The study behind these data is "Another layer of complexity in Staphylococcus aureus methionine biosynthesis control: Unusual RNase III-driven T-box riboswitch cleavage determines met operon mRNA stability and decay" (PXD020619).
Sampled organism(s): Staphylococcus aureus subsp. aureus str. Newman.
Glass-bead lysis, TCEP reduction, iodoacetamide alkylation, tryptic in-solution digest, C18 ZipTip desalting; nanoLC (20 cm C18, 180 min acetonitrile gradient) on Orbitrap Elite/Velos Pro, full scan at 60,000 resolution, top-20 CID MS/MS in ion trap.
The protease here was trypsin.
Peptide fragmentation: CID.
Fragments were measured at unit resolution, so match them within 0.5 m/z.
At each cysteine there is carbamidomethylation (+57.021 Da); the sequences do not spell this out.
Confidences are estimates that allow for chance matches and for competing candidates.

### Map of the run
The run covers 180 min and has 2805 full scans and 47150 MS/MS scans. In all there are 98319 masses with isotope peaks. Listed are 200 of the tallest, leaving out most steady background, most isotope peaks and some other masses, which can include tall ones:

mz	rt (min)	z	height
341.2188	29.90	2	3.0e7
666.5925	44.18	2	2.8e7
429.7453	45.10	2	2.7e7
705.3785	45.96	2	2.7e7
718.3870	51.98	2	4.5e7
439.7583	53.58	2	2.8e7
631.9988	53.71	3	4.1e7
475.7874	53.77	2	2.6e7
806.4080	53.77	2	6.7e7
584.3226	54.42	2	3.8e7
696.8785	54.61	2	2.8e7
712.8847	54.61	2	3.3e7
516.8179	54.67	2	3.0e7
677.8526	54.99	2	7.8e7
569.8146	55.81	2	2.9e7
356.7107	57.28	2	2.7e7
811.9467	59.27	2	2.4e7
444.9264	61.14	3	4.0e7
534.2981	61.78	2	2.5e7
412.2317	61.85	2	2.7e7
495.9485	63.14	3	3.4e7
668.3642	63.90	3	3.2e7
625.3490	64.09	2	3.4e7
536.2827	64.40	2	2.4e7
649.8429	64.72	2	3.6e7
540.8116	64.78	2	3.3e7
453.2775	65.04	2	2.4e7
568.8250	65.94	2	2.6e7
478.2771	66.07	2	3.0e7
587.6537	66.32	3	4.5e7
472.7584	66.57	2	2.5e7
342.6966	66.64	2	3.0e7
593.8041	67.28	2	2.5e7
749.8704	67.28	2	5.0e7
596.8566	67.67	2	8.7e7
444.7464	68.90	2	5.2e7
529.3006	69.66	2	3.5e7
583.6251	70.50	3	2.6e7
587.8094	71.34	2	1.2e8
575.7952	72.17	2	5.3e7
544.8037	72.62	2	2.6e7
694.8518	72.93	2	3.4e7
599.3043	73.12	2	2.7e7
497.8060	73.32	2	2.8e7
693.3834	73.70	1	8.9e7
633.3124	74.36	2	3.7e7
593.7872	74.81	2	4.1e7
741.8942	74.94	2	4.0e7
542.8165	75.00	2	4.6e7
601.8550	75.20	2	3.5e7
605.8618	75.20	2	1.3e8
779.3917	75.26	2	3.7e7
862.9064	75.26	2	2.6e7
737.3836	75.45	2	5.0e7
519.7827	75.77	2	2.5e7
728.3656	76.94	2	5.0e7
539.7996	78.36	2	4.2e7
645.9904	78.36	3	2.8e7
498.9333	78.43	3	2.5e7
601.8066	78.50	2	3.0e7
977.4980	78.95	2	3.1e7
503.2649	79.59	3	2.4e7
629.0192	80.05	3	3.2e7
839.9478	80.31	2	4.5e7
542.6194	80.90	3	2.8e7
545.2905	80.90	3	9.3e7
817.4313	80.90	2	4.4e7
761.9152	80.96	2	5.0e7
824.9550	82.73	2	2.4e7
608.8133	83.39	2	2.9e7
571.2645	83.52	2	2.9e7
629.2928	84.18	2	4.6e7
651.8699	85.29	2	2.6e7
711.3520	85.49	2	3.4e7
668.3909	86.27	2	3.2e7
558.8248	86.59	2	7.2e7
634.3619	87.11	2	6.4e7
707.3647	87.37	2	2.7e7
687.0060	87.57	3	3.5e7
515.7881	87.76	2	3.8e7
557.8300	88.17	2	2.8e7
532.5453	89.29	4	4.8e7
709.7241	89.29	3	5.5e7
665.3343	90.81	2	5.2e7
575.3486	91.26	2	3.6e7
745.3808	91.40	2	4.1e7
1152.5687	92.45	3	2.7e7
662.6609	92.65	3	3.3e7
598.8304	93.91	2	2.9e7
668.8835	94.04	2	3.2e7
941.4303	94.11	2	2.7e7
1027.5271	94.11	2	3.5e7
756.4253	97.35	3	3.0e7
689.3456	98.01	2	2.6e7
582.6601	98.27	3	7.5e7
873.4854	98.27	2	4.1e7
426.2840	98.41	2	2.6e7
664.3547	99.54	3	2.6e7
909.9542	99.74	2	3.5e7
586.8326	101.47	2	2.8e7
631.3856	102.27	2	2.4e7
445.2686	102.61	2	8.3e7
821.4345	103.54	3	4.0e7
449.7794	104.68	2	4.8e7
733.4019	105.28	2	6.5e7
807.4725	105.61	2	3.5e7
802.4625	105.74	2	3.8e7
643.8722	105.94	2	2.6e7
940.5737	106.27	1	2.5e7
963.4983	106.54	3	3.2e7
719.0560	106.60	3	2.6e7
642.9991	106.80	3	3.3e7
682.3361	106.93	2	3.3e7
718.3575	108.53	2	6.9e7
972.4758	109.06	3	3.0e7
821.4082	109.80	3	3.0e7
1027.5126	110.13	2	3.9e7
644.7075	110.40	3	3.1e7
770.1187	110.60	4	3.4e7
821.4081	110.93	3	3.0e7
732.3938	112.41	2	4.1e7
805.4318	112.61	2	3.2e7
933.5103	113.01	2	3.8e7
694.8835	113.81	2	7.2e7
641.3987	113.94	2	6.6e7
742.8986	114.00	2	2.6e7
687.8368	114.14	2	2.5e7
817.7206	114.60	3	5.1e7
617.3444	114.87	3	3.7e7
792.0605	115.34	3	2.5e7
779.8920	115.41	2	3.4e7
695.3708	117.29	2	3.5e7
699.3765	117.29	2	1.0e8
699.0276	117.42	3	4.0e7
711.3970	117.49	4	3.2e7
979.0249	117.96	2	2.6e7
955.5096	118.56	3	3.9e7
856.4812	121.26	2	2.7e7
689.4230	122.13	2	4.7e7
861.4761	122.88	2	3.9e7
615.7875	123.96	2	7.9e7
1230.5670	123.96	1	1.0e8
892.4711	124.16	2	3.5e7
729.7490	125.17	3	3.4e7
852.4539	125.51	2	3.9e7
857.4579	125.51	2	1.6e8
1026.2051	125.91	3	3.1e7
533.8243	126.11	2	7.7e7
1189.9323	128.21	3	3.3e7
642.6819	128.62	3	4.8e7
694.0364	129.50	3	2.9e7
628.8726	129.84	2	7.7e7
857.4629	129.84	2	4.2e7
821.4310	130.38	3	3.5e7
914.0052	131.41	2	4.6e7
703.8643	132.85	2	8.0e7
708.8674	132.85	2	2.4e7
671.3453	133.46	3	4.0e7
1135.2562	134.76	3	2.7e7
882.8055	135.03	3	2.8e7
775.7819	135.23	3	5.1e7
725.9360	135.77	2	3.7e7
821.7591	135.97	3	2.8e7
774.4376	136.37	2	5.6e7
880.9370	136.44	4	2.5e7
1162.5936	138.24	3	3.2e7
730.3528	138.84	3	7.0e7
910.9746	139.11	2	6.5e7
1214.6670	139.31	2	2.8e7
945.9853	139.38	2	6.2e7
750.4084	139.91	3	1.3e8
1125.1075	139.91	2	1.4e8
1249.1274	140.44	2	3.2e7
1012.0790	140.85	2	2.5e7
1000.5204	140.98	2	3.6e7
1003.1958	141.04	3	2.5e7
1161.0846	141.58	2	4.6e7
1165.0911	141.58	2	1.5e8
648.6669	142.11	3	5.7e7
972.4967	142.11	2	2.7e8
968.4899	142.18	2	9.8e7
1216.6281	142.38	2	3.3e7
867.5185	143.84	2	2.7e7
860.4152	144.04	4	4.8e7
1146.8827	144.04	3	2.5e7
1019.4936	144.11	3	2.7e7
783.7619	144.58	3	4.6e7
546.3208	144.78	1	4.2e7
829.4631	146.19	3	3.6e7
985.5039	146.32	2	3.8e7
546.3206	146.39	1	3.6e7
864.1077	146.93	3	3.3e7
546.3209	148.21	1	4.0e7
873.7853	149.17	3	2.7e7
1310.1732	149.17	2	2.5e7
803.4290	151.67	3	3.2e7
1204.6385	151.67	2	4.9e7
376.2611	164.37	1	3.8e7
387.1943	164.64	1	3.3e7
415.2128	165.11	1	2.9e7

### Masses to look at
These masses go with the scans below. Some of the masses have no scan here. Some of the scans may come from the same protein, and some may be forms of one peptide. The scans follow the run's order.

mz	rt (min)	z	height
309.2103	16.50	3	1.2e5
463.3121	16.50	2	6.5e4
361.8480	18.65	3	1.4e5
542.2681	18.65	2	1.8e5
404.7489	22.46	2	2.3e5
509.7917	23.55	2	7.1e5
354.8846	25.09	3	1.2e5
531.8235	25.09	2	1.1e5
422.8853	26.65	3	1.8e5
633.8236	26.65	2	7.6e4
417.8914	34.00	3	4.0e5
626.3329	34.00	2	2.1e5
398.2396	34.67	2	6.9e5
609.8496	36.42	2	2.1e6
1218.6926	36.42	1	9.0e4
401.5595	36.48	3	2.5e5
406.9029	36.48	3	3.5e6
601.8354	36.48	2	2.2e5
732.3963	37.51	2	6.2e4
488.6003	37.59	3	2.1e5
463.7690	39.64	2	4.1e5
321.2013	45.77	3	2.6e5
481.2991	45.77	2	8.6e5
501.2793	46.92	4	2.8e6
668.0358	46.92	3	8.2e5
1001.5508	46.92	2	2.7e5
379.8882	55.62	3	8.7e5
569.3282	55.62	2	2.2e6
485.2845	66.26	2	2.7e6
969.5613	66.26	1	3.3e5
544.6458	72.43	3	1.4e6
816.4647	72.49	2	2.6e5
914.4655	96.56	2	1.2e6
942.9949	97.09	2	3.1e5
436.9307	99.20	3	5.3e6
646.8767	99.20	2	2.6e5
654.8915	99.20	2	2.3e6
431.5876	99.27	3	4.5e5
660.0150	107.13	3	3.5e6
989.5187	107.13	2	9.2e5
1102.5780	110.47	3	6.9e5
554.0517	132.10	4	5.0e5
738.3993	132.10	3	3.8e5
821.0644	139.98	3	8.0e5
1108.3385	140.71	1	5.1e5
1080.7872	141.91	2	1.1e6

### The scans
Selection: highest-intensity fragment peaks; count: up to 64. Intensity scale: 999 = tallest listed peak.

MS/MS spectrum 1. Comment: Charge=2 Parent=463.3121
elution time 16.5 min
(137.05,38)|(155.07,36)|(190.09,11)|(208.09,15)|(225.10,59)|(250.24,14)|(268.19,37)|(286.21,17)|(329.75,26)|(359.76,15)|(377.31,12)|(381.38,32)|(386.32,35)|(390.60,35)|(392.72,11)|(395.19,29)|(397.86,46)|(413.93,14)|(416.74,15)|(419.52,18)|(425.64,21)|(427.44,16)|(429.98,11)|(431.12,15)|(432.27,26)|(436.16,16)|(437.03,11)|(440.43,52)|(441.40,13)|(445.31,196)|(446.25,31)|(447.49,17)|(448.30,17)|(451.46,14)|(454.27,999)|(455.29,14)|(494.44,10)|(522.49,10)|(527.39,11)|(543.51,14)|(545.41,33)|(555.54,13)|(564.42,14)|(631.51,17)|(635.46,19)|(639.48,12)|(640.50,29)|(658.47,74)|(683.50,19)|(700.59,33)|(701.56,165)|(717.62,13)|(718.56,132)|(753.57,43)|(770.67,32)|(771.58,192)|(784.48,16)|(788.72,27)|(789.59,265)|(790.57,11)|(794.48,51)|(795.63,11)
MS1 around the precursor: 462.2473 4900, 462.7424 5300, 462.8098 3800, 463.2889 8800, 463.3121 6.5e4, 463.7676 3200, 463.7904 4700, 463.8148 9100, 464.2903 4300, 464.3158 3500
Peaks accounted for: 155.07 -> y1, 268.19 -> y2, 381.38 -> y3, 432.27 -> b4, 454.27 -> parent-H2O++, 545.41 -> b5, 640.50 -> b6-H2O, 658.47 -> b6, 700.59 -> y6-H2O, 701.56 -> y6-NH3, 718.56 -> y6, 753.57 -> b7-H2O, 771.58 -> b7, 789.59 -> y7, 790.57 -> y7 iso1
Candidate: K[Label:13C(6)15N(2)]ASHILIK[Label:13C(6)15N(2)] (confidence 0.99)

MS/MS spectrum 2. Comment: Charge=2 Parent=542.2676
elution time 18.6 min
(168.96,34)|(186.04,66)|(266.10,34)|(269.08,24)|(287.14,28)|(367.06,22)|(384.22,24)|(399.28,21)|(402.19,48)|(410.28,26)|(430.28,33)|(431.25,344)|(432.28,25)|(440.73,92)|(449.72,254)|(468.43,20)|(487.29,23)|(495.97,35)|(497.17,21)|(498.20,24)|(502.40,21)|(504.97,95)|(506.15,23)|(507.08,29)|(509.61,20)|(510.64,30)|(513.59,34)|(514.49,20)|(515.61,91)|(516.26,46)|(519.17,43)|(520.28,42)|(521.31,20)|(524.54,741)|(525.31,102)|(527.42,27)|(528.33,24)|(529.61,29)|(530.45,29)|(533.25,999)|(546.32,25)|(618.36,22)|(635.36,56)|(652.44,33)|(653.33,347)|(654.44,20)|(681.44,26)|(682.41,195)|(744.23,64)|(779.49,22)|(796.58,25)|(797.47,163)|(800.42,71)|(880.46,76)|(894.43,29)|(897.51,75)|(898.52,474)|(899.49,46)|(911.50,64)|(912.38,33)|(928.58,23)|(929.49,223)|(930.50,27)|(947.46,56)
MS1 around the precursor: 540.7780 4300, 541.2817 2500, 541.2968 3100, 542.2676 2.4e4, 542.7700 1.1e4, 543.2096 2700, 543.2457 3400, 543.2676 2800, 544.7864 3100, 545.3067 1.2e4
Peaks accounted for: 186.04 -> b2, 269.08 -> b3-H2O, 287.14 -> b3, 384.22 -> b4-H2O, 399.28 -> y6++, 402.19 -> b4, 431.25 -> y3, 432.28 -> y3 iso1, 440.73 -> y7-H2O++, 449.72 -> y7++, 504.97 -> y8-H2O++, 533.25 -> parent-H2O++, 546.32 -> y4, 635.36 -> b6-H2O, 653.33 -> b6, 654.44 -> b6 iso1, 682.41 -> y5, 779.49 -> y6-H2O, 797.47 -> y6, 800.42 -> b7, 880.46 -> y7-H2O, 898.52 -> y7, 899.49 -> y7 iso1, 911.50 -> b8-H2O, 929.49 -> b8, 930.50 -> b8 iso1
Candidate: GQTDK[Label:13C(6)15N(2)]DFEK[Label:13C(6)15N(2)] (confidence 0.99)

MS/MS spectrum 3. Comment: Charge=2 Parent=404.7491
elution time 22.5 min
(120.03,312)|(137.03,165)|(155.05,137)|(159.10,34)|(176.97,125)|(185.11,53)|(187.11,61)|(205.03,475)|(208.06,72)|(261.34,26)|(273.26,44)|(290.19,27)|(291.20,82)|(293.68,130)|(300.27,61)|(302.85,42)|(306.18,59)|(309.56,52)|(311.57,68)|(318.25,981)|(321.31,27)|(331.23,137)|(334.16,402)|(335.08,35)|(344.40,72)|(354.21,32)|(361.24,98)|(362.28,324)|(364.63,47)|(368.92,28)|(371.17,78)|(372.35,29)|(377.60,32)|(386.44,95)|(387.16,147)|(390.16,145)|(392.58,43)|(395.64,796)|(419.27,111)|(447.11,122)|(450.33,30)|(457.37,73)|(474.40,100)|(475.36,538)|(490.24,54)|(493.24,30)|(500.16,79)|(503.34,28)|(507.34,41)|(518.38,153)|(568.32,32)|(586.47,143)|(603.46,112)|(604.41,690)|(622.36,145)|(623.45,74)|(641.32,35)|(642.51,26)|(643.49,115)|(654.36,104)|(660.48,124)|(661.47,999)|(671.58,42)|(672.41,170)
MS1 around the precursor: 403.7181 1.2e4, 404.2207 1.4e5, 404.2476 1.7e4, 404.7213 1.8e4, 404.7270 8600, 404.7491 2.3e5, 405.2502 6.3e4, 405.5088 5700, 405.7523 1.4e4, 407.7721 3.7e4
Peaks accounted for: 137.03 -> y1-H2O, 155.05 -> y1, 176.97 -> a2, 187.11 -> b2-H2O, 205.03 -> b2, 273.26 -> y2-H2O, 291.20 -> y2, 306.18 -> a3, 331.23 -> y6++, 334.16 -> b3, 362.28 -> y3, 395.64 -> parent-H2O++, 419.27 -> a4, 447.11 -> b4, 457.37 -> y4-H2O, 475.36 -> y4, 490.24 -> a5, 518.38 -> b5, 604.41 -> y5, 654.36 -> b6, 661.47 -> y6
Candidate: FGEIAK[Label:13C(6)15N(2)]K[Label:13C(6)15N(2)] (confidence 0.99)

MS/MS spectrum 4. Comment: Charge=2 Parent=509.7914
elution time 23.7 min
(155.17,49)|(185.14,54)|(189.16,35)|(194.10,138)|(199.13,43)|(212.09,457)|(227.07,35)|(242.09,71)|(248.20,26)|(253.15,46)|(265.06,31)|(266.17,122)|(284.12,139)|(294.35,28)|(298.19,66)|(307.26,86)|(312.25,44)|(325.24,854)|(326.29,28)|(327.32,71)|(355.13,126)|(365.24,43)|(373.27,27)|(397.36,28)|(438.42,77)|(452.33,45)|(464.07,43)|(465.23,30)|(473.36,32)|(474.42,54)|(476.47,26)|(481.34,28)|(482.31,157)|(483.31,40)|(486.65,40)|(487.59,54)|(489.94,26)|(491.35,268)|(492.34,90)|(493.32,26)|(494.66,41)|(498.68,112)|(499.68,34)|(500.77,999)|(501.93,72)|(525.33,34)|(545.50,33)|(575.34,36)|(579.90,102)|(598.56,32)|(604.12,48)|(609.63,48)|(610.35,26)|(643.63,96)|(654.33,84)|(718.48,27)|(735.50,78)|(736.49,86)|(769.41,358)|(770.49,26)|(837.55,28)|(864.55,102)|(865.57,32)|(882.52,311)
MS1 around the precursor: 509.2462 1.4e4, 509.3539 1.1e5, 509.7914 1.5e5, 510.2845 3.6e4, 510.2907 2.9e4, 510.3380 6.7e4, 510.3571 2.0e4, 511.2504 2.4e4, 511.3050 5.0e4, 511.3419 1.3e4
Peaks accounted for: 155.17 -> y1, 266.17 -> y2-H2O, 284.12 -> y2, 365.24 -> b3, 397.36 -> y3, 500.77 -> parent-H2O++, 525.33 -> y4, 654.33 -> y5, 718.48 -> b6-NH3, 735.50 -> b6, 769.41 -> y6, 770.49 -> y6 iso1, 864.55 -> b7, 882.52 -> y7
Candidate: K[Label:13C(6)15N(2)]IDEQIEK[Label:13C(6)15N(2)] (confidence 0.99)

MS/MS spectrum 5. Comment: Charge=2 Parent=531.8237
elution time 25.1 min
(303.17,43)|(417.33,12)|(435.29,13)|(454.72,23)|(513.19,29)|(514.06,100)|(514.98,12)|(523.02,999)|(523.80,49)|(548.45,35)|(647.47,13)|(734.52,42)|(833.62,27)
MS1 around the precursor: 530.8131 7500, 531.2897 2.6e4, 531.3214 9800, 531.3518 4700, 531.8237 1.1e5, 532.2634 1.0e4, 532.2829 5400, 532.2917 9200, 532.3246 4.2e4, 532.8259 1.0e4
Peaks accounted for: 303.17 -> y2-H2O, 417.33 -> y3-H2O, 435.29 -> y3, 454.72 -> b8++, 523.02 -> parent-H2O++, 548.45 -> y4, 647.47 -> y5, 734.52 -> y6, 833.62 -> y7
Candidate: QTVSVLNR[Label:13C(6)15N(4)]K[Label:13C(6)15N(2)] (confidence 0.99)

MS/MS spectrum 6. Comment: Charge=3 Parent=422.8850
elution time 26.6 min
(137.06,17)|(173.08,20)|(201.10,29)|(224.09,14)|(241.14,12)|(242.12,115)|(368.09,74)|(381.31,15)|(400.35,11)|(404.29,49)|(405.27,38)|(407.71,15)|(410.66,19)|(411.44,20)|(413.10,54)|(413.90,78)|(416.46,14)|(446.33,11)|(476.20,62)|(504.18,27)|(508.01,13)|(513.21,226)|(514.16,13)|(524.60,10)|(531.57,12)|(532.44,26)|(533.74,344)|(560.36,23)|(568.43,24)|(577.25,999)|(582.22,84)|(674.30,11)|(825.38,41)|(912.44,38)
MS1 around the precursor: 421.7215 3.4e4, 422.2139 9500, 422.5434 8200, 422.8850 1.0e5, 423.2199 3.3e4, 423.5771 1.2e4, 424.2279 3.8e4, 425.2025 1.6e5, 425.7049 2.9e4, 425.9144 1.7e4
Peaks accounted for: 201.10 -> b2, 242.12 -> y2, 368.09 -> y6++, 476.20 -> y8++, 513.21 -> b9++, 532.44 -> b5, 533.74 -> y9++, 568.43 -> y10-H2O++, 577.25 -> y10++
Candidate: ISDSEIK[Label:13C(6)15N(2)]EDSK[Label:13C(6)15N(2)] (confidence 0.99)

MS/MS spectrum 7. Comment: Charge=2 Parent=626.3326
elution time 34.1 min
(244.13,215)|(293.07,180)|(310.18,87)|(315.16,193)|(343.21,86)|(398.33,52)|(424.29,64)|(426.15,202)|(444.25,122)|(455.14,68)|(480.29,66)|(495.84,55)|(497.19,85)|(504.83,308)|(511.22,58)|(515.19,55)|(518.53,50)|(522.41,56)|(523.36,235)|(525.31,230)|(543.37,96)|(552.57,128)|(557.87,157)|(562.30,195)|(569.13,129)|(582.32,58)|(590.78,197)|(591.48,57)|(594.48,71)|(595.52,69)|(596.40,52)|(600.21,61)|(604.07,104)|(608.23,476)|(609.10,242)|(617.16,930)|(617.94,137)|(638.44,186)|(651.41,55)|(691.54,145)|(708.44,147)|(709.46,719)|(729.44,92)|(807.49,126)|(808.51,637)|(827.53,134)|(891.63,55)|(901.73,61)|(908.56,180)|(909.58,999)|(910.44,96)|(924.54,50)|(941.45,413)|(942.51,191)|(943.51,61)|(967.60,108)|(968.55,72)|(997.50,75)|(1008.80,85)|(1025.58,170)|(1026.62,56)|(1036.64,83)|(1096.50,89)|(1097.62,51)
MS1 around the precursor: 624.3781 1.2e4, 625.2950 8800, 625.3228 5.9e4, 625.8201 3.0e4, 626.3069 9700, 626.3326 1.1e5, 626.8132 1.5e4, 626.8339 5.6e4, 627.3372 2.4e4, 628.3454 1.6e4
Peaks accounted for: 244.13 -> b3, 315.16 -> a4, 343.21 -> b4, 426.15 -> b5-H2O, 444.25 -> b5, 495.84 -> y9-H2O++, 504.83 -> y9++, 523.36 -> y4, 525.31 -> b6-H2O, 543.37 -> b6, 562.30 -> y10++, 590.78 -> y11++, 617.16 -> parent-H2O++, 638.44 -> y5, 709.46 -> y6, 729.44 -> b8, 808.51 -> y7, 891.63 -> y8-H2O, 909.58 -> y8, 910.44 -> y8 iso1, 1097.62 -> b11
Candidate: AGDVTVADTMK[Label:13C(6)15N(2)]K[Label:13C(6)15N(2)] (confidence 0.99)

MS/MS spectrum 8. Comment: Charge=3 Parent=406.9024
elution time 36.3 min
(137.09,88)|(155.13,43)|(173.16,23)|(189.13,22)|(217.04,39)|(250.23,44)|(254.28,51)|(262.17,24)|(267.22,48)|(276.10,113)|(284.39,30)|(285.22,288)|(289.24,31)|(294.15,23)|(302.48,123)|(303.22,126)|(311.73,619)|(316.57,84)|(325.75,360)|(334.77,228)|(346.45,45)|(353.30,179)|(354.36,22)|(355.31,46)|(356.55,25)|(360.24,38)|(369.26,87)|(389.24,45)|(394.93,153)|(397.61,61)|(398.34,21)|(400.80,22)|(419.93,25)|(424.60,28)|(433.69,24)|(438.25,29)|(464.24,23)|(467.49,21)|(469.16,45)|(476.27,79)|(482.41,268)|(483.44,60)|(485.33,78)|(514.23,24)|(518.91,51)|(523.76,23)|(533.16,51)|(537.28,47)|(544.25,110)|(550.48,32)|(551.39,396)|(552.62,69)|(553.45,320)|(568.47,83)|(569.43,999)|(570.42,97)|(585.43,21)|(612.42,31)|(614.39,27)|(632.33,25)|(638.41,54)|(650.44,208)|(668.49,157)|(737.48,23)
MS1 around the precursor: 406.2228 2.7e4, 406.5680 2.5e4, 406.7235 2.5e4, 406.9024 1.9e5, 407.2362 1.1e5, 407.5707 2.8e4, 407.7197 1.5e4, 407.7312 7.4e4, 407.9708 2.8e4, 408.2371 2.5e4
Peaks accounted for: 137.09 -> y1-H2O, 155.13 -> y1, 250.23 -> b2, 254.28 -> y2, 276.10 -> b5++ or y5-H2O++, 285.22 -> y5++, 325.75 -> b6++, 334.77 -> y6++, 353.30 -> y3, 354.36 -> y3 iso1, 369.26 -> b7++, 482.41 -> y4, 485.33 -> y9++, 551.39 -> b5, 553.45 -> y10++, 569.43 -> y5, 570.42 -> y5 iso1, 650.44 -> b6, 668.49 -> y6, 737.48 -> b7
Candidate: LK[Label:13C(6)15N(2)]DGEVSEVVK[Label:13C(6)15N(2)] (confidence 0.99)

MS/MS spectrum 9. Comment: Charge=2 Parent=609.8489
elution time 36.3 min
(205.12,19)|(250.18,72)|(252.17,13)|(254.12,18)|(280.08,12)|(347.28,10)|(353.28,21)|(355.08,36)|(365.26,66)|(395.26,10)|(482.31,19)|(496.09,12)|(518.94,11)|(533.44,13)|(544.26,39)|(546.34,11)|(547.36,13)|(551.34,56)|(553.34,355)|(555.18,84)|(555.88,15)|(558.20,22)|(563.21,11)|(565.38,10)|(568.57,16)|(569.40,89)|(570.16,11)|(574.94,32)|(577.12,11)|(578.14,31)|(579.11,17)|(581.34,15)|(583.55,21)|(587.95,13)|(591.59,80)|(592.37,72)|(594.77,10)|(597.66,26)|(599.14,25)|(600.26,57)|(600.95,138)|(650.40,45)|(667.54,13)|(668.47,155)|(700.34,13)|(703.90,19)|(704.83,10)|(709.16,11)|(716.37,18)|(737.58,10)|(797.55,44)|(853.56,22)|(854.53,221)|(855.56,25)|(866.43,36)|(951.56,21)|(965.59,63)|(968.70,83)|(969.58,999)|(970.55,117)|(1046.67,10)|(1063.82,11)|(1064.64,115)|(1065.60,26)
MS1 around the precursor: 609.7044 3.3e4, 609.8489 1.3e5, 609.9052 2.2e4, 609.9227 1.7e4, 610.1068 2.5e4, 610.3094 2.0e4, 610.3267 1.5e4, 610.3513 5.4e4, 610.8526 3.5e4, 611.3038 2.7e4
Same neutral mass as scan 8, at another charge and at about the same time. Recurring here: that scan's b2, b6, y3, y5, y6 and y10++.
Peaks accounted for: 250.18 -> b2, 353.28 -> y3, 365.26 -> b3, 553.34 -> y10++, 569.40 -> y5, 600.95 -> parent-H2O++, 650.40 -> b6, 668.47 -> y6, 797.55 -> y7, 854.53 -> y8, 855.56 -> y8 iso1, 866.43 -> b8, 951.56 -> y9-H2O, 965.59 -> b9, 969.58 -> y9, 970.55 -> y9 iso1, 1064.64 -> b10, 1065.60 -> b10 iso1
Candidate: LK[Label:13C(6)15N(2)]DGEVSEVVK[Label:13C(6)15N(2)] (confidence 0.99)

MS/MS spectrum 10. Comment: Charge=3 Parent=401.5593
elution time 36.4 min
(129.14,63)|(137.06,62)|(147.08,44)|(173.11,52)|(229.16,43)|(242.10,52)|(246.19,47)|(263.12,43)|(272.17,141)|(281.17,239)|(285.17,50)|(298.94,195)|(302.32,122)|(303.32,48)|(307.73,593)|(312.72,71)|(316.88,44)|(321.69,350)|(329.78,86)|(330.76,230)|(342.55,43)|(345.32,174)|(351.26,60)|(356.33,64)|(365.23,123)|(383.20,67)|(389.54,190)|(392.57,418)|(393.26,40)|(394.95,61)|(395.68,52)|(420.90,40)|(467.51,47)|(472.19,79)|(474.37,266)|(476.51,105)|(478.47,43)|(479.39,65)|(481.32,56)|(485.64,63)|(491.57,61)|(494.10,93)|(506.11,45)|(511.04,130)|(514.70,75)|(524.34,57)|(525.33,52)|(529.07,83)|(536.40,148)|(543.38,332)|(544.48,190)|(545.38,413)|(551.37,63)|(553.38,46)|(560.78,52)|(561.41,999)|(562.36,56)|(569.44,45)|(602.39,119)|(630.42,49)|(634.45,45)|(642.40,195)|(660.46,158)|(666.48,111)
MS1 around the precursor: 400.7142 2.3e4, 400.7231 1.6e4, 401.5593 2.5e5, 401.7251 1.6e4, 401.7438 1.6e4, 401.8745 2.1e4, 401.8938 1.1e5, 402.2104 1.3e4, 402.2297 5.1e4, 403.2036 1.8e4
Peaks accounted for: 129.14 -> y1-H2O, 246.19 -> y2, 272.17 -> b5++, 281.17 -> y5++, 321.69 -> b6++, 330.76 -> y6++, 345.32 -> y3, 365.23 -> b7++, 474.37 -> y4, 479.39 -> b9++, 481.32 -> y9++, 529.07 -> b10++, 536.40 -> y10-H2O++, 543.38 -> b5, 545.38 -> y10++, 561.41 -> y5, 562.36 -> y5 iso1, 642.40 -> b6, 660.46 -> y6
Candidate: LKDGEVSEVVK (confidence 0.99)

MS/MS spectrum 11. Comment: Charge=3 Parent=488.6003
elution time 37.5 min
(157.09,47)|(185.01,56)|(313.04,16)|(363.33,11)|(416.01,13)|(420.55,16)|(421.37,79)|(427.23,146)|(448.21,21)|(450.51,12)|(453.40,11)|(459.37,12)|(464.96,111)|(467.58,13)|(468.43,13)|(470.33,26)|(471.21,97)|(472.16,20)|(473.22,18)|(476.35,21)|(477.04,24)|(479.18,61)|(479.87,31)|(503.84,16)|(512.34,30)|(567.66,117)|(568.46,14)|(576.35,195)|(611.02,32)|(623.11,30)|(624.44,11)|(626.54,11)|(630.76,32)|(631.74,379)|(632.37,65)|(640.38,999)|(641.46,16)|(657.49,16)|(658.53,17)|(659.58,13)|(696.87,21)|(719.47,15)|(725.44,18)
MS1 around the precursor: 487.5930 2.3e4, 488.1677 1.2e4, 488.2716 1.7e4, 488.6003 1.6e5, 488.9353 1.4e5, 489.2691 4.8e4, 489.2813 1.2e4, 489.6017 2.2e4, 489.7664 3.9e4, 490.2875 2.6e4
Peaks accounted for: 185.01 -> b2, 427.23 -> y11+++, 448.21 -> y8++, 464.96 -> y12+++, 512.34 -> y9++, 567.66 -> y10-H2O++ or y10-NH3++, 576.35 -> y10++, 631.74 -> y11-H2O++ or y11-NH3++, 640.38 -> y11++, 696.87 -> y12++
Candidate: ALQQQGLTADKYK (confidence 0.99)

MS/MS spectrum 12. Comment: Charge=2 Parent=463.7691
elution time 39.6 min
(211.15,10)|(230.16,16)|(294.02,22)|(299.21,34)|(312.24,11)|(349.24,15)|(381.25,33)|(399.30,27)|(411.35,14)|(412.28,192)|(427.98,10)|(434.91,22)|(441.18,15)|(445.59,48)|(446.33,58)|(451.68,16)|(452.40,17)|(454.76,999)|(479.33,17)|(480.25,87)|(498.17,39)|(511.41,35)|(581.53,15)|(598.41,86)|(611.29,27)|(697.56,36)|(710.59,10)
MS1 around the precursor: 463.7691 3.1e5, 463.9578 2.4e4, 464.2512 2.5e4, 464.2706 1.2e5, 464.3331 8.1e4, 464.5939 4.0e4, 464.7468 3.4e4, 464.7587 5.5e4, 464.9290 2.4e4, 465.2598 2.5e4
Relative to scan 5, the neutral mass is about 136.11 Da lighter. Shifted by that mass: that scan's y3 to 299.21 (y2 here), y4 to 412.28 (y3 here), y5 to 511.41 (y4 here), y6 to 598.41 (y5 here), y7 to 697.56 (y6 here).
Peaks accounted for: 299.21 -> y2, 399.30 -> b4-NH3, 412.28 -> y3, 454.76 -> parent-H2O++, 498.17 -> b5-NH3, 511.41 -> y4, 598.41 -> y5, 611.29 -> b6-NH3, 697.56 -> y6
Candidate: QTVSVLNR[Label:13C(6)15N(4)] (confidence 0.99)

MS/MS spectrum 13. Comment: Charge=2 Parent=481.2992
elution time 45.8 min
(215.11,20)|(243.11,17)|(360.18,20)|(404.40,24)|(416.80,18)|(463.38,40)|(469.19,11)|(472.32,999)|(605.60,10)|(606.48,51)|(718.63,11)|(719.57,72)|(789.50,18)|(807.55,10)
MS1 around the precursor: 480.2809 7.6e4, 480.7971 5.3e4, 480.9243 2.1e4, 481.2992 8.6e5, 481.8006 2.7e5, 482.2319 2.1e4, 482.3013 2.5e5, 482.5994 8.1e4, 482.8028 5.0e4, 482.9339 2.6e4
Peaks accounted for: 360.18 -> y6++, 404.40 -> y3, 472.32 -> parent-H2O++, 606.48 -> y5, 719.57 -> y6, 789.50 -> b7-H2O, 807.55 -> b7
Candidate: ELLSDK[Label:13C(6)15N(2)]IK[Label:13C(6)15N(2)] (confidence 0.99)

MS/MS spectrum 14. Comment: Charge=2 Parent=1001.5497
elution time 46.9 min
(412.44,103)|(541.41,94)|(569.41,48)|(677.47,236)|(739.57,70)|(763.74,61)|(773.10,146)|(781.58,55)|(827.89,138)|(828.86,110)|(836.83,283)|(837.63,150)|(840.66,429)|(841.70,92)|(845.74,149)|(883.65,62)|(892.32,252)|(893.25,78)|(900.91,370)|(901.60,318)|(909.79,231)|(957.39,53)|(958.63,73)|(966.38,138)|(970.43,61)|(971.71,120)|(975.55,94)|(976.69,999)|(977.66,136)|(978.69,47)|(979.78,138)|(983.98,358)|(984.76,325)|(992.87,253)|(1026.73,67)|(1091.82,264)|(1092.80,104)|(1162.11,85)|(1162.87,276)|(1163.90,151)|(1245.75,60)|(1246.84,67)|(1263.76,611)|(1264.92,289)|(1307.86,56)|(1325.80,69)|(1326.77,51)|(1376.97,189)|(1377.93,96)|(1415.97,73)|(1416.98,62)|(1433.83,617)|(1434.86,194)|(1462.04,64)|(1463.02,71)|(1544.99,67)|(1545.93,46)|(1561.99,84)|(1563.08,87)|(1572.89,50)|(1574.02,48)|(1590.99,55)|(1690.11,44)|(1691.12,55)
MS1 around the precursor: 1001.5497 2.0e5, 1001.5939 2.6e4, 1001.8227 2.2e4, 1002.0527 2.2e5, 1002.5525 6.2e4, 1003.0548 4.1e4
Relative to scan 11, this peptide measures about 538.31 Da heavier. Moved by the same mass, divided by the ion's charge: scan 11's y9++ to 781.58 (y13++ here), y10++ to 845.74 (y14++ here), y12++ to 966.38 (y16++ here).
Peaks accounted for: 412.44 -> y3, 541.41 -> y4, 569.41 -> b5, 677.47 -> y5, 739.57 -> b7, 781.58 -> y13++, 836.83 -> y14-H2O++, 840.66 -> y6 or b8, 845.74 -> y14++, 883.65 -> a9, 900.91 -> y15-H2O++ or b16-H2O++, 909.79 -> y15++ or b16++, 957.39 -> y16-H2O++, 958.63 -> y7-H2O, 966.38 -> y16++, 976.69 -> y7, 977.66 -> y7 iso1, 992.87 -> parent-H2O++, 1026.73 -> b10, 1091.82 -> y8, 1092.80 -> y8 iso1, 1162.87 -> y9 or b11, 1245.75 -> y10-H2O, 1246.84 -> y10-NH3, 1263.76 -> y10, 1264.92 -> y10 iso1, 1307.86 -> b12-H2O, 1325.80 -> b12, 1326.77 -> b12 iso1, 1376.97 -> y11, 1377.93 -> y11 iso1, 1415.97 -> y12-H2O, 1433.83 -> y12, 1434.86 -> y12 iso1, 1462.04 -> b13, 1463.02 -> b13 iso1, 1544.99 -> y13-NH3, 1545.93 -> y13-NH3 iso1, 1561.99 -> y13, 1563.08 -> y13 iso1, 1572.89 -> b14-H2O, 1590.99 -> b14, 1690.11 -> y14, 1691.12 -> y14 iso1
Candidate: ALQQQGLTADK[Label:13C(6)15N(2)]YK[Label:13C(6)15N(2)]ENLR[Label:13C(6)15N(4)] (confidence 0.99)

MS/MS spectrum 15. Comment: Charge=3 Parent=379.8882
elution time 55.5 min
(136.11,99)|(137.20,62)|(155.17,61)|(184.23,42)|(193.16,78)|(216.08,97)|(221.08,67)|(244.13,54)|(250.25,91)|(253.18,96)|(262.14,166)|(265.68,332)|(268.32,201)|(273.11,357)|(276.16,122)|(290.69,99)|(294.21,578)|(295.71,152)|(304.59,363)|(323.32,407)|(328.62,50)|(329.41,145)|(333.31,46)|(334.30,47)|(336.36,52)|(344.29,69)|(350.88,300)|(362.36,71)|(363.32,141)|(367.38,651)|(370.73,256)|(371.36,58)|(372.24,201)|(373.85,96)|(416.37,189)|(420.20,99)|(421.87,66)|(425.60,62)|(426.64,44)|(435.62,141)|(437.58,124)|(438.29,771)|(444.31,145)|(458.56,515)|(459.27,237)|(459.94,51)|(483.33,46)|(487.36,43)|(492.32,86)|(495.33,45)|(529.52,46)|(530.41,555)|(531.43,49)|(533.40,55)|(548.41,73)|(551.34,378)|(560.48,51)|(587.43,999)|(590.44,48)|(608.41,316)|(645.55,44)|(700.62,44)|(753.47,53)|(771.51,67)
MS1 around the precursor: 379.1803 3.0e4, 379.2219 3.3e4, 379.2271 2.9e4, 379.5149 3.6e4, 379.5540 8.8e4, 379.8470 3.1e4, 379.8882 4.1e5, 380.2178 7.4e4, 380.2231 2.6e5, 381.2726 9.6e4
Peaks accounted for: 136.11 -> immonium Y, 155.17 -> y1, 184.23 -> y3++, 250.25 -> y2-H2O, 268.32 -> y2, 276.16 -> b5++, 294.21 -> y5++, 295.71 -> b6-H2O++, 304.59 -> b6++, 350.88 -> y6++, 367.38 -> y3, 420.20 -> b4-H2O, 438.29 -> b4, 492.32 -> b9++ or y9-H2O++, 530.41 -> y4, 531.43 -> y4 iso1, 533.40 -> b5-H2O, 551.34 -> b5, 587.43 -> y5, 608.41 -> b6, 700.62 -> y6, 753.47 -> b7-H2O, 771.51 -> b7
Candidate: K[Label:13C(6)15N(2)]DGELGYVLK[Label:13C(6)15N(2)] (confidence 0.99)

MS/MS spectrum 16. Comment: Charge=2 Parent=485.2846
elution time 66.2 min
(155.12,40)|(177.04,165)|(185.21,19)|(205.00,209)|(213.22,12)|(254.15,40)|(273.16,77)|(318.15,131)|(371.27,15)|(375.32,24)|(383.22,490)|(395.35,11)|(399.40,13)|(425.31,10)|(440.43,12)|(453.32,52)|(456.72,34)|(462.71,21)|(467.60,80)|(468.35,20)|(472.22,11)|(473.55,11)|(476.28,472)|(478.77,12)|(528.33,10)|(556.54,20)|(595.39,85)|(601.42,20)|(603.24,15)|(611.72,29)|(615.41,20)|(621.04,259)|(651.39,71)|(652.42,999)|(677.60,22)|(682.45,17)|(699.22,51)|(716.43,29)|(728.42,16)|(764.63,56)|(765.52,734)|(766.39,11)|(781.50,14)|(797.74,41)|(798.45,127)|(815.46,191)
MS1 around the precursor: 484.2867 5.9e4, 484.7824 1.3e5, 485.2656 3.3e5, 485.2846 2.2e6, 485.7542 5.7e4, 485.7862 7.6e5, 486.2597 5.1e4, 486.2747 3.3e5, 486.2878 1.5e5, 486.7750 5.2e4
Peaks accounted for: 155.12 -> y1, 177.04 -> a2, 205.00 -> b2, 254.15 -> y2, 318.15 -> b3, 375.32 -> b4, 383.22 -> y7++, 456.72 -> y8++, 476.28 -> parent-H2O++, 595.39 -> y5, 652.42 -> y6, 716.43 -> b7, 765.52 -> y7, 766.39 -> y7 iso1, 798.45 -> b8-NH3, 815.46 -> b8
Candidate: GFLGNNIVK[Label:13C(6)15N(2)] (confidence 0.99)

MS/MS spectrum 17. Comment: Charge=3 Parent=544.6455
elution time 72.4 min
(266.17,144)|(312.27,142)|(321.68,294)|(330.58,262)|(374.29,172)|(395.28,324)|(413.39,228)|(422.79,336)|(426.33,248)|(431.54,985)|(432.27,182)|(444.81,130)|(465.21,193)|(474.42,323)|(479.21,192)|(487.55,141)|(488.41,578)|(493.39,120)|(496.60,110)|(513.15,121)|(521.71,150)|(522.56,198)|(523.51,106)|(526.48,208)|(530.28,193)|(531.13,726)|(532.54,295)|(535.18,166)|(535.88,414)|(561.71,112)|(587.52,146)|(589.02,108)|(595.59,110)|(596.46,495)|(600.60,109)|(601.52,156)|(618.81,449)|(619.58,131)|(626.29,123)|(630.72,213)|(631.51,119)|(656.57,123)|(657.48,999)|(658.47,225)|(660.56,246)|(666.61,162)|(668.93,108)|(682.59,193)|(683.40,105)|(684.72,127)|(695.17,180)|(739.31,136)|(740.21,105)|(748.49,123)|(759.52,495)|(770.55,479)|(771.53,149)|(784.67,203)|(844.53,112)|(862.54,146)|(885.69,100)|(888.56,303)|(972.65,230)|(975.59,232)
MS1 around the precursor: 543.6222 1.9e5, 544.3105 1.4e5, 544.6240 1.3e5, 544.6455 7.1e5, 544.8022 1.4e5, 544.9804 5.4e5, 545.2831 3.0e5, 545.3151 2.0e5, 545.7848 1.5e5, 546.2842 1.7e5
Peaks accounted for: 266.17 -> y2-H2O or b4++, 374.29 -> b6++, 395.28 -> b3, 422.79 -> b7-H2O++, 431.54 -> b7++ or y3, 488.41 -> b8++, 535.88 -> b9-H2O++, 601.52 -> b10++, 657.48 -> y5, 658.47 -> y5 iso1, 770.55 -> y6, 771.53 -> y6 iso1, 844.53 -> b7-H2O, 862.54 -> b7, 972.65 -> y8, 975.59 -> b8
Candidate: R[Label:13C(6)15N(4)]LDK[Label:13C(6)15N(2)]ESDIIIFEK[Label:13C(6)15N(2)] (confidence 0.99)

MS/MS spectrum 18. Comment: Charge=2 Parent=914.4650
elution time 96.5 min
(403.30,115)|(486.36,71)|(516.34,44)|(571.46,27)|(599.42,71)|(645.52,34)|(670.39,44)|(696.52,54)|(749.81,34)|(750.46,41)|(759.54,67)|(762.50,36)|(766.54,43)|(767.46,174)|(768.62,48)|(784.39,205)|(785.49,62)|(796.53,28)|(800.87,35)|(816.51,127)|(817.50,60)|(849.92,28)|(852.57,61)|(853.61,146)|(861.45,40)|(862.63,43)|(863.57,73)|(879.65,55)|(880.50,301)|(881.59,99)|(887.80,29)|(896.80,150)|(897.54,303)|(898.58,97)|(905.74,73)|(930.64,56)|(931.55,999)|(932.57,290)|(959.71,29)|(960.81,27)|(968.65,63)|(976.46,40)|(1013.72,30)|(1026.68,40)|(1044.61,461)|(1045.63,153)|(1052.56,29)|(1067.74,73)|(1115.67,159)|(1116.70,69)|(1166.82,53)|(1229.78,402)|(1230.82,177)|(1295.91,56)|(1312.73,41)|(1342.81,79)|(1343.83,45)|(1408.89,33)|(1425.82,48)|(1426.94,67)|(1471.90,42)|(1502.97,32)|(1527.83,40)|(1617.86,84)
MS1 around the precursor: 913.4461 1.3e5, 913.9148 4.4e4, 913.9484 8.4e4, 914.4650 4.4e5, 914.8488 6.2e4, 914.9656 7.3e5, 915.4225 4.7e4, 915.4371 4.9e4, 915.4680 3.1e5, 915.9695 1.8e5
Peaks accounted for: 403.30 -> y3, 486.36 -> b4, 516.34 -> y4, 571.46 -> a5, 599.42 -> b5, 645.52 -> y5, 696.52 -> b6-H2O, 759.54 -> y6, 767.46 -> b7-H2O, 768.62 -> b7-H2O iso1, 785.49 -> b7, 816.51 -> y7, 817.50 -> y7 iso1, 880.50 -> b8-H2O, 881.59 -> b8-H2O iso1, 898.58 -> b8, 905.74 -> parent-H2O++, 930.64 -> y8, 1026.68 -> y9-NH3, 1052.56 -> b10-NH3, 1229.78 -> y11, 1230.82 -> y11 iso1, 1312.73 -> b12, 1342.81 -> y12, 1343.83 -> y12 iso1, 1408.89 -> b13-NH3, 1425.82 -> b13, 1471.90 -> y13
Candidate: LNEEIDAINGNEITFK[Label:13C(6)15N(2)] (confidence 0.99)

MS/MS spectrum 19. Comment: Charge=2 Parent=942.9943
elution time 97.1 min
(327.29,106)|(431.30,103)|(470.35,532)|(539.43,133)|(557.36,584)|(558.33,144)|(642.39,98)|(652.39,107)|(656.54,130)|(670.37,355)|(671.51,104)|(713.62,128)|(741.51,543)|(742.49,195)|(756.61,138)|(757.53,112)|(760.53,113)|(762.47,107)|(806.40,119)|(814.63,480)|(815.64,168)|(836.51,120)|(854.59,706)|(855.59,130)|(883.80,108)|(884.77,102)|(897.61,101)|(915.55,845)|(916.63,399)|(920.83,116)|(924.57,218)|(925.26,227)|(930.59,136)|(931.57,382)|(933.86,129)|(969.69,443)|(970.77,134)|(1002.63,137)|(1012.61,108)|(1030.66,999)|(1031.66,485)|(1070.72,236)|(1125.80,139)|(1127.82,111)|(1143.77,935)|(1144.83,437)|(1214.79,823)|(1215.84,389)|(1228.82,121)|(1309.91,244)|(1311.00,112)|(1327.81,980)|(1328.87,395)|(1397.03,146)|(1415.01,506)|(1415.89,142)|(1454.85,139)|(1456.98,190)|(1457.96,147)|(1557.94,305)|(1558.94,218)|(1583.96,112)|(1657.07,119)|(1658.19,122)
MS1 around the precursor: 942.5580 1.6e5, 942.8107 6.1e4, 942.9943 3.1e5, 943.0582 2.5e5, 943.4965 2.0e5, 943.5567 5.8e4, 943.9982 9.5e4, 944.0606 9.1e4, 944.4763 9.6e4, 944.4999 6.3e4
Peaks accounted for: 431.30 -> y3, 642.39 -> b7, 760.53 -> y6, 931.57 -> y8, 933.86 -> parent-H2O++, 1002.63 -> y9, 1125.80 -> b12, 1454.85 -> b15, 1583.96 -> b16
Candidate: AASIVAEQIAGNDTIEFK[Label:13C(6)15N(2)] (confidence 0.40)

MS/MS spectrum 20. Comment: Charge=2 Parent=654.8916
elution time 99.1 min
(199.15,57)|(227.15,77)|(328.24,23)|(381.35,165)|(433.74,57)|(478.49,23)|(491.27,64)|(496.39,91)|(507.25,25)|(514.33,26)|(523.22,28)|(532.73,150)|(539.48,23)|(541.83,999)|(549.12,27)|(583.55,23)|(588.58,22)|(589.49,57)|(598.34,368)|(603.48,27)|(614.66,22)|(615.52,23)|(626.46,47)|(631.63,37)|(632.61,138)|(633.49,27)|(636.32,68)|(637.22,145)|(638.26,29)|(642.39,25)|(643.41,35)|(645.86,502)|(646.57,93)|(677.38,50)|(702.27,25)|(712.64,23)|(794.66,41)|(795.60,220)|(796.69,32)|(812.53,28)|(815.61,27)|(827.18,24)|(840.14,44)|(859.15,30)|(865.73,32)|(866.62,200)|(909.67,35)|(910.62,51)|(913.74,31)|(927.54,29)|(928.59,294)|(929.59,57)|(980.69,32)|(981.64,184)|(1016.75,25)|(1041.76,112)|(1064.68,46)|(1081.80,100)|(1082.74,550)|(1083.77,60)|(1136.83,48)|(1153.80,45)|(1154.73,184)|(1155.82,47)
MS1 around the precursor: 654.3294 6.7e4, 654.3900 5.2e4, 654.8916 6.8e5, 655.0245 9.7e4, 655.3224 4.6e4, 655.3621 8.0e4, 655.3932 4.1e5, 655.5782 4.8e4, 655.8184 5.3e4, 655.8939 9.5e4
Peaks accounted for: 328.24 -> b3, 381.35 -> y3, 496.39 -> y4, 514.33 -> b5, 541.83 -> y9++, 598.34 -> y10++, 615.52 -> y5-NH3, 632.61 -> y5, 633.49 -> y5 iso1, 645.86 -> parent-H2O++, 677.38 -> b6, 795.60 -> y6, 796.69 -> y6 iso1, 866.62 -> y7, 910.62 -> b8-H2O, 928.59 -> b8, 929.59 -> b8 iso1, 981.64 -> y8, 1041.76 -> b9, 1064.68 -> y9-H2O, 1082.74 -> y9, 1083.77 -> y9 iso1, 1154.73 -> b10, 1155.82 -> b10 iso1
Candidate: LLTDAYK[Label:13C(6)15N(2)]DLLK[Label:13C(6)15N(2)] (confidence 0.99)

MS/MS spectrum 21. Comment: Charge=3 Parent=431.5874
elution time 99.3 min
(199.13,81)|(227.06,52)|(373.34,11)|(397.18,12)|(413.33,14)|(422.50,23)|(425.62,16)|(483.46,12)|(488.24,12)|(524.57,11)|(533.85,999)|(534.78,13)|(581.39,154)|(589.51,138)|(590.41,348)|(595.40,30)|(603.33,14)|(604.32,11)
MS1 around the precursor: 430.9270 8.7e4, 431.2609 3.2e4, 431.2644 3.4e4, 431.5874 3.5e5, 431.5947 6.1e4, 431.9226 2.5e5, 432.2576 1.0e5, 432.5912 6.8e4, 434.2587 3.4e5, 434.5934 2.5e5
Peaks accounted for: 199.13 -> a2, 227.06 -> b2, 533.85 -> y9++, 581.39 -> y10-H2O++, 590.41 -> y10++
Candidate: LLTDAYKDLLK (confidence 0.99)

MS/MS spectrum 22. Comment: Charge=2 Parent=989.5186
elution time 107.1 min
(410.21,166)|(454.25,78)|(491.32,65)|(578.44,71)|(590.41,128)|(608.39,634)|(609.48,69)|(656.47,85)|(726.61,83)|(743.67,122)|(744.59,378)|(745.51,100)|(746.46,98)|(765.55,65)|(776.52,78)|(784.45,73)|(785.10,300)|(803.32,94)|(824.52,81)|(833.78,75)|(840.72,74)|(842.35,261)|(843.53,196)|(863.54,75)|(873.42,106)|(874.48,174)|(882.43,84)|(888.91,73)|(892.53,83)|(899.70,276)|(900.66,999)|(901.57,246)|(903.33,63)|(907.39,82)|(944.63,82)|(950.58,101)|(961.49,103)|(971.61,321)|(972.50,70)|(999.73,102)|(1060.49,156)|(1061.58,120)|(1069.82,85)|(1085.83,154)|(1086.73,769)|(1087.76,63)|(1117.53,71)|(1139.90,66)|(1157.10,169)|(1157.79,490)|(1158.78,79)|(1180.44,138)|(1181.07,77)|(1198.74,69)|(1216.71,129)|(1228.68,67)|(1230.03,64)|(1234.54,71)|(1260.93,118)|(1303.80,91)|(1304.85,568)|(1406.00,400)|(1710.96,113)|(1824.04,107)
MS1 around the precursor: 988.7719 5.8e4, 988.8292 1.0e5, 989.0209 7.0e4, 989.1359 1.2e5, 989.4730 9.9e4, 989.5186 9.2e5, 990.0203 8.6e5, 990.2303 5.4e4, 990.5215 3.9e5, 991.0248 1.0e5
Peaks accounted for: 410.21 -> b3, 491.32 -> y9-H2O++, 590.41 -> y5-H2O, 608.39 -> y5, 609.48 -> y5 iso1, 656.47 -> b5-H2O, 726.61 -> y6-H2O, 744.59 -> y6, 745.51 -> y6 iso1, 785.10 -> y14++, 803.32 -> b6-H2O, 874.48 -> b7-H2O, 892.53 -> b7, 900.66 -> y8, 901.57 -> y8 iso1, 961.49 -> b8-H2O, 999.73 -> y9, 1060.49 -> b9-H2O, 1061.58 -> b9-H2O iso1, 1086.73 -> y10, 1087.76 -> y10 iso1, 1117.53 -> b10-H2O, 1139.90 -> y11-H2O, 1157.79 -> y11, 1158.78 -> y11 iso1, 1216.71 -> b11-H2O, 1234.54 -> b11, 1304.85 -> y12, 1406.00 -> y13, 1710.96 -> b15, 1824.04 -> b16
Candidate: FFDYTFASVGVK[Label:13C(6)15N(2)]PNELK[Label:13C(6)15N(2)] (confidence 0.99)

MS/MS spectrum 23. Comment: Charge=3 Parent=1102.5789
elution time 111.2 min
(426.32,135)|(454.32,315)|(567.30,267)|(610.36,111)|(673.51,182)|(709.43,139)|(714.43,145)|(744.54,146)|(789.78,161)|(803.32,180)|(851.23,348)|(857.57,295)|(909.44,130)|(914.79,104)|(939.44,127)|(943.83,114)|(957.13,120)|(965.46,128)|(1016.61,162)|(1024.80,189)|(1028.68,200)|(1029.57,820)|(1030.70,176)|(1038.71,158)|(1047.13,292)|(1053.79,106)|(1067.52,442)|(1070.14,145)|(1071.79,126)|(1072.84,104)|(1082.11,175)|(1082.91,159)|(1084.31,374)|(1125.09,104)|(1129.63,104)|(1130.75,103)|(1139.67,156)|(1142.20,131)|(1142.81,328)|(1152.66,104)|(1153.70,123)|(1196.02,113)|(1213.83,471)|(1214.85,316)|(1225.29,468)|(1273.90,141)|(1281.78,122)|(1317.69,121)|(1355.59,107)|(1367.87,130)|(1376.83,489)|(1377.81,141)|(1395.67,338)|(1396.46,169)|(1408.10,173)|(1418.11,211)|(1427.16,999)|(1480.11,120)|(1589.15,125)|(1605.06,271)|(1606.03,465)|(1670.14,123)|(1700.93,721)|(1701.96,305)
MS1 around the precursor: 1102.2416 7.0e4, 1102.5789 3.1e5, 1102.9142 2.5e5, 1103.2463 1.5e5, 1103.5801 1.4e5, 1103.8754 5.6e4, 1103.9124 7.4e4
Peaks accounted for: 454.32 -> b4, 673.51 -> y5, 744.54 -> y6, 851.23 -> y15++, 857.57 -> y7, 909.44 -> b16++, 965.46 -> b17++, 1029.57 -> y9, 1030.70 -> y9 iso1, 1047.13 -> b18++, 1142.81 -> y10, 1213.83 -> y11, 1214.85 -> y11 iso1, 1225.29 -> b22++, 1273.90 -> b11-H2O, 1281.78 -> b23++, 1317.69 -> b24++, 1367.87 -> b25++, 1376.83 -> y12, 1377.81 -> y12 iso1, 1427.16 -> y25++, 1480.11 -> b27++, 1606.03 -> b14, 1700.93 -> y15, 1701.96 -> y15 iso1
Candidate: K[Label:13C(6)15N(2)]GFIPVNDK[Label:13C(6)15N(2)]FETNVPNIYAIGDIATSHYR[Label:13C(6)15N(4)] (confidence 0.99)

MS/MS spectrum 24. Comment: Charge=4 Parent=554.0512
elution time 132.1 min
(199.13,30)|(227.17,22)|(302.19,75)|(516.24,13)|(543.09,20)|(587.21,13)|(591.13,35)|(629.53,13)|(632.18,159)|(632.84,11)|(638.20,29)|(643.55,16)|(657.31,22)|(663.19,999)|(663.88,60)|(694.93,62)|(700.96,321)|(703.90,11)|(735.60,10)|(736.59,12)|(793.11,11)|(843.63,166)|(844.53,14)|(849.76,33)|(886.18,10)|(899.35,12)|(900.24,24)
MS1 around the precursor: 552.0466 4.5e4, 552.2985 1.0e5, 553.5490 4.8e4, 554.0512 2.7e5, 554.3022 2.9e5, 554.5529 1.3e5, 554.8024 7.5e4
Peaks accounted for: 199.13 -> a2, 227.17 -> b2, 302.19 -> y2, 591.13 -> y14+++, 632.18 -> b16-H2O+++, 638.20 -> b16+++, 663.19 -> y16+++, 700.96 -> y11++ or y17+++, 849.76 -> b14++
Candidate: LLTDAYK[Label:13C(6)15N(2)]DLLK[Label:13C(6)15N(2)]EYDVDFK[Label:13C(6)15N(2)] (confidence 0.99)

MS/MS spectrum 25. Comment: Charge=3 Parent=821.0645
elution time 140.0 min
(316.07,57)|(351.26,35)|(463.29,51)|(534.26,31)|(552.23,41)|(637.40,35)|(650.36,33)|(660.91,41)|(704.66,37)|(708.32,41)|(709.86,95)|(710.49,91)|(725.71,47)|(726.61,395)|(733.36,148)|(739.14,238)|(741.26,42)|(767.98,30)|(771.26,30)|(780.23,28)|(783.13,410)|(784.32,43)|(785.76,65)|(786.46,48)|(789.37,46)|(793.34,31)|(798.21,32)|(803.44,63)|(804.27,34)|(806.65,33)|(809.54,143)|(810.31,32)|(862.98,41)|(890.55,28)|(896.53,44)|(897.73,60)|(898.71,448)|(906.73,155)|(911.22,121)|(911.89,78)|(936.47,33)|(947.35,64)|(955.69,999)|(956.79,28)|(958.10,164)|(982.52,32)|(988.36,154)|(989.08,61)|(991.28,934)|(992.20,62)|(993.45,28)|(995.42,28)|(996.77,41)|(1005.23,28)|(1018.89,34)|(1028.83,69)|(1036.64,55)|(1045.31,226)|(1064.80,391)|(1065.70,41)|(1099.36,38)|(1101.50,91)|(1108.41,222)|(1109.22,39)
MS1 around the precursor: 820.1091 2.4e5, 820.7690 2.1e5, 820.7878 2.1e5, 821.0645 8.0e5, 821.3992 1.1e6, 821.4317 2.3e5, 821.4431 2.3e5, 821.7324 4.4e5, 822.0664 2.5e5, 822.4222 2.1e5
Peaks accounted for: 316.07 -> b3-H2O, 351.26 -> y2, 534.26 -> b5-H2O, 552.23 -> b5, 710.49 -> y18+++, 726.61 -> y12++, 739.14 -> y19+++, 783.13 -> y13++, 793.34 -> y6, 809.54 -> y14-H2O++, 898.71 -> y15++, 955.69 -> y16++, 991.28 -> y17++, 1064.80 -> y18++, 1108.41 -> y19++
Candidate: DMSFANCALPYVIGEVVEDR[Label:13C(6)15N(4)]R[Label:13C(6)15N(4)] (confidence 0.90)

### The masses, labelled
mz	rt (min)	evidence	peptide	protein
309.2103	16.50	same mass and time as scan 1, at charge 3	K[Label:13C(6)15N(2)]ASHILIK[Label:13C(6)15N(2)]	prsA
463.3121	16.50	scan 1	K[Label:13C(6)15N(2)]ASHILIK[Label:13C(6)15N(2)]	prsA
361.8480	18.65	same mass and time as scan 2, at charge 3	GQTDK[Label:13C(6)15N(2)]DFEK[Label:13C(6)15N(2)]	prsA
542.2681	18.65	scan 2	GQTDK[Label:13C(6)15N(2)]DFEK[Label:13C(6)15N(2)]	prsA
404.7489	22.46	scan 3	FGEIAK[Label:13C(6)15N(2)]K[Label:13C(6)15N(2)]	prsA
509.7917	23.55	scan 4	K[Label:13C(6)15N(2)]IDEQIEK[Label:13C(6)15N(2)]	prsA
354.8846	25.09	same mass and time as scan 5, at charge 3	QTVSVLNR[Label:13C(6)15N(4)]K[Label:13C(6)15N(2)]	cdr
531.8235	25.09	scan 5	QTVSVLNR[Label:13C(6)15N(4)]K[Label:13C(6)15N(2)]	cdr
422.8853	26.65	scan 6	ISDSEIK[Label:13C(6)15N(2)]EDSK[Label:13C(6)15N(2)]	prsA
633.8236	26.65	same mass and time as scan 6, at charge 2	ISDSEIK[Label:13C(6)15N(2)]EDSK[Label:13C(6)15N(2)]	prsA
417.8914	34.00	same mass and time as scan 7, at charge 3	AGDVTVADTMK[Label:13C(6)15N(2)]K[Label:13C(6)15N(2)]	prsA
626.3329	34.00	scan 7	AGDVTVADTMK[Label:13C(6)15N(2)]K[Label:13C(6)15N(2)]	prsA
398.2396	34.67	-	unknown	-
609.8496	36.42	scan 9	LK[Label:13C(6)15N(2)]DGEVSEVVK[Label:13C(6)15N(2)]	prsA
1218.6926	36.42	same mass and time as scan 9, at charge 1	LK[Label:13C(6)15N(2)]DGEVSEVVK[Label:13C(6)15N(2)]	prsA
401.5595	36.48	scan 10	LKDGEVSEVVK	prsA
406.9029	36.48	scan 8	LK[Label:13C(6)15N(2)]DGEVSEVVK[Label:13C(6)15N(2)]	prsA
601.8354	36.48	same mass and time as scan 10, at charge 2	LKDGEVSEVVK	prsA
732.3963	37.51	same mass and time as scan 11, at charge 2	ALQQQGLTADKYK	prsA
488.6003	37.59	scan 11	ALQQQGLTADKYK	prsA
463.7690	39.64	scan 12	QTVSVLNR[Label:13C(6)15N(4)]	cdr
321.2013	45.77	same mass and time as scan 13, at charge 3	ELLSDK[Label:13C(6)15N(2)]IK[Label:13C(6)15N(2)]	prsA
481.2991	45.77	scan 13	ELLSDK[Label:13C(6)15N(2)]IK[Label:13C(6)15N(2)]	prsA
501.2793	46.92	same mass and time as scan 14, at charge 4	ALQQQGLTADK[Label:13C(6)15N(2)]YK[Label:13C(6)15N(2)]ENLR[Label:13C(6)15N(4)]	prsA
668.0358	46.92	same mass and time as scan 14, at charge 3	ALQQQGLTADK[Label:13C(6)15N(2)]YK[Label:13C(6)15N(2)]ENLR[Label:13C(6)15N(4)]	prsA
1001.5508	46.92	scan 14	ALQQQGLTADK[Label:13C(6)15N(2)]YK[Label:13C(6)15N(2)]ENLR[Label:13C(6)15N(4)]	prsA
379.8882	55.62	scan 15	K[Label:13C(6)15N(2)]DGELGYVLK[Label:13C(6)15N(2)]	prsA
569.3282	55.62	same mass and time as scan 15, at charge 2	K[Label:13C(6)15N(2)]DGELGYVLK[Label:13C(6)15N(2)]	prsA
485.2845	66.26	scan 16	GFLGNNIVK[Label:13C(6)15N(2)]	cdr
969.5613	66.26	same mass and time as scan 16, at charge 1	GFLGNNIVK[Label:13C(6)15N(2)]	cdr
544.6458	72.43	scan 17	R[Label:13C(6)15N(4)]LDK[Label:13C(6)15N(2)]ESDIIIFEK[Label:13C(6)15N(2)]	cdr
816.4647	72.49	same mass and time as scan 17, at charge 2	R[Label:13C(6)15N(4)]LDK[Label:13C(6)15N(2)]ESDIIIFEK[Label:13C(6)15N(2)]	cdr
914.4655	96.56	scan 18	LNEEIDAINGNEITFK[Label:13C(6)15N(2)]	cdr (or a close relative)
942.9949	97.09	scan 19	AASIVAEQIAGNDTIEFK[Label:13C(6)15N(2)] (only a guess)	cdr, if the peptide is right
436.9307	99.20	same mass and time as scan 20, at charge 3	LLTDAYK[Label:13C(6)15N(2)]DLLK[Label:13C(6)15N(2)]	prsA
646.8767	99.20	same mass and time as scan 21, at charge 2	LLTDAYKDLLK	prsA
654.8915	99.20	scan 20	LLTDAYK[Label:13C(6)15N(2)]DLLK[Label:13C(6)15N(2)]	prsA
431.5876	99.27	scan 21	LLTDAYKDLLK	prsA
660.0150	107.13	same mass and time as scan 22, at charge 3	FFDYTFASVGVK[Label:13C(6)15N(2)]PNELK[Label:13C(6)15N(2)]	cdr
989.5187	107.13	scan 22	FFDYTFASVGVK[Label:13C(6)15N(2)]PNELK[Label:13C(6)15N(2)]	cdr
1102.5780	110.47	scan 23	K[Label:13C(6)15N(2)]GFIPVNDK[Label:13C(6)15N(2)]FETNVPNIYAIGDIATSHYR[Label:13C(6)15N(4)]	cdr
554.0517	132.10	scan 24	LLTDAYK[Label:13C(6)15N(2)]DLLK[Label:13C(6)15N(2)]EYDVDFK[Label:13C(6)15N(2)]	prsA
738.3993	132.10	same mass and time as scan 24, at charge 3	LLTDAYK[Label:13C(6)15N(2)]DLLK[Label:13C(6)15N(2)]EYDVDFK[Label:13C(6)15N(2)]	prsA
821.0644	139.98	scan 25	DMSFANCALPYVIGEVVEDR[Label:13C(6)15N(4)]R[Label:13C(6)15N(4)]	cdr
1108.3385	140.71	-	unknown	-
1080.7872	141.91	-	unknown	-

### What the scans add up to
- Scans 1, 2, 3, 4, 6, 7, 8, 9, 10, 11, 13, 14, 15, 20, 21 and 24: 13 peptides of Foldase protein PrsA (prsA, A6QI23). These scans cover residues 38-49, 80-87, 101-117, 124-150, 184-190, 200-218, 223-233 and 271-288 of its 320 residues.
- Scans 5, 12, 16, 17, 18, 22, 23 and 25: 8 peptides of Coenzyme A disulfide reductase (cdr, A6QFI1). These scans cover residues 22-34, 37-57, 89-97, 208-223, 256-284 and 319-344 of its 438 residues. 1 of the peptides could also come from a close relative. Scan 19 may belong here too.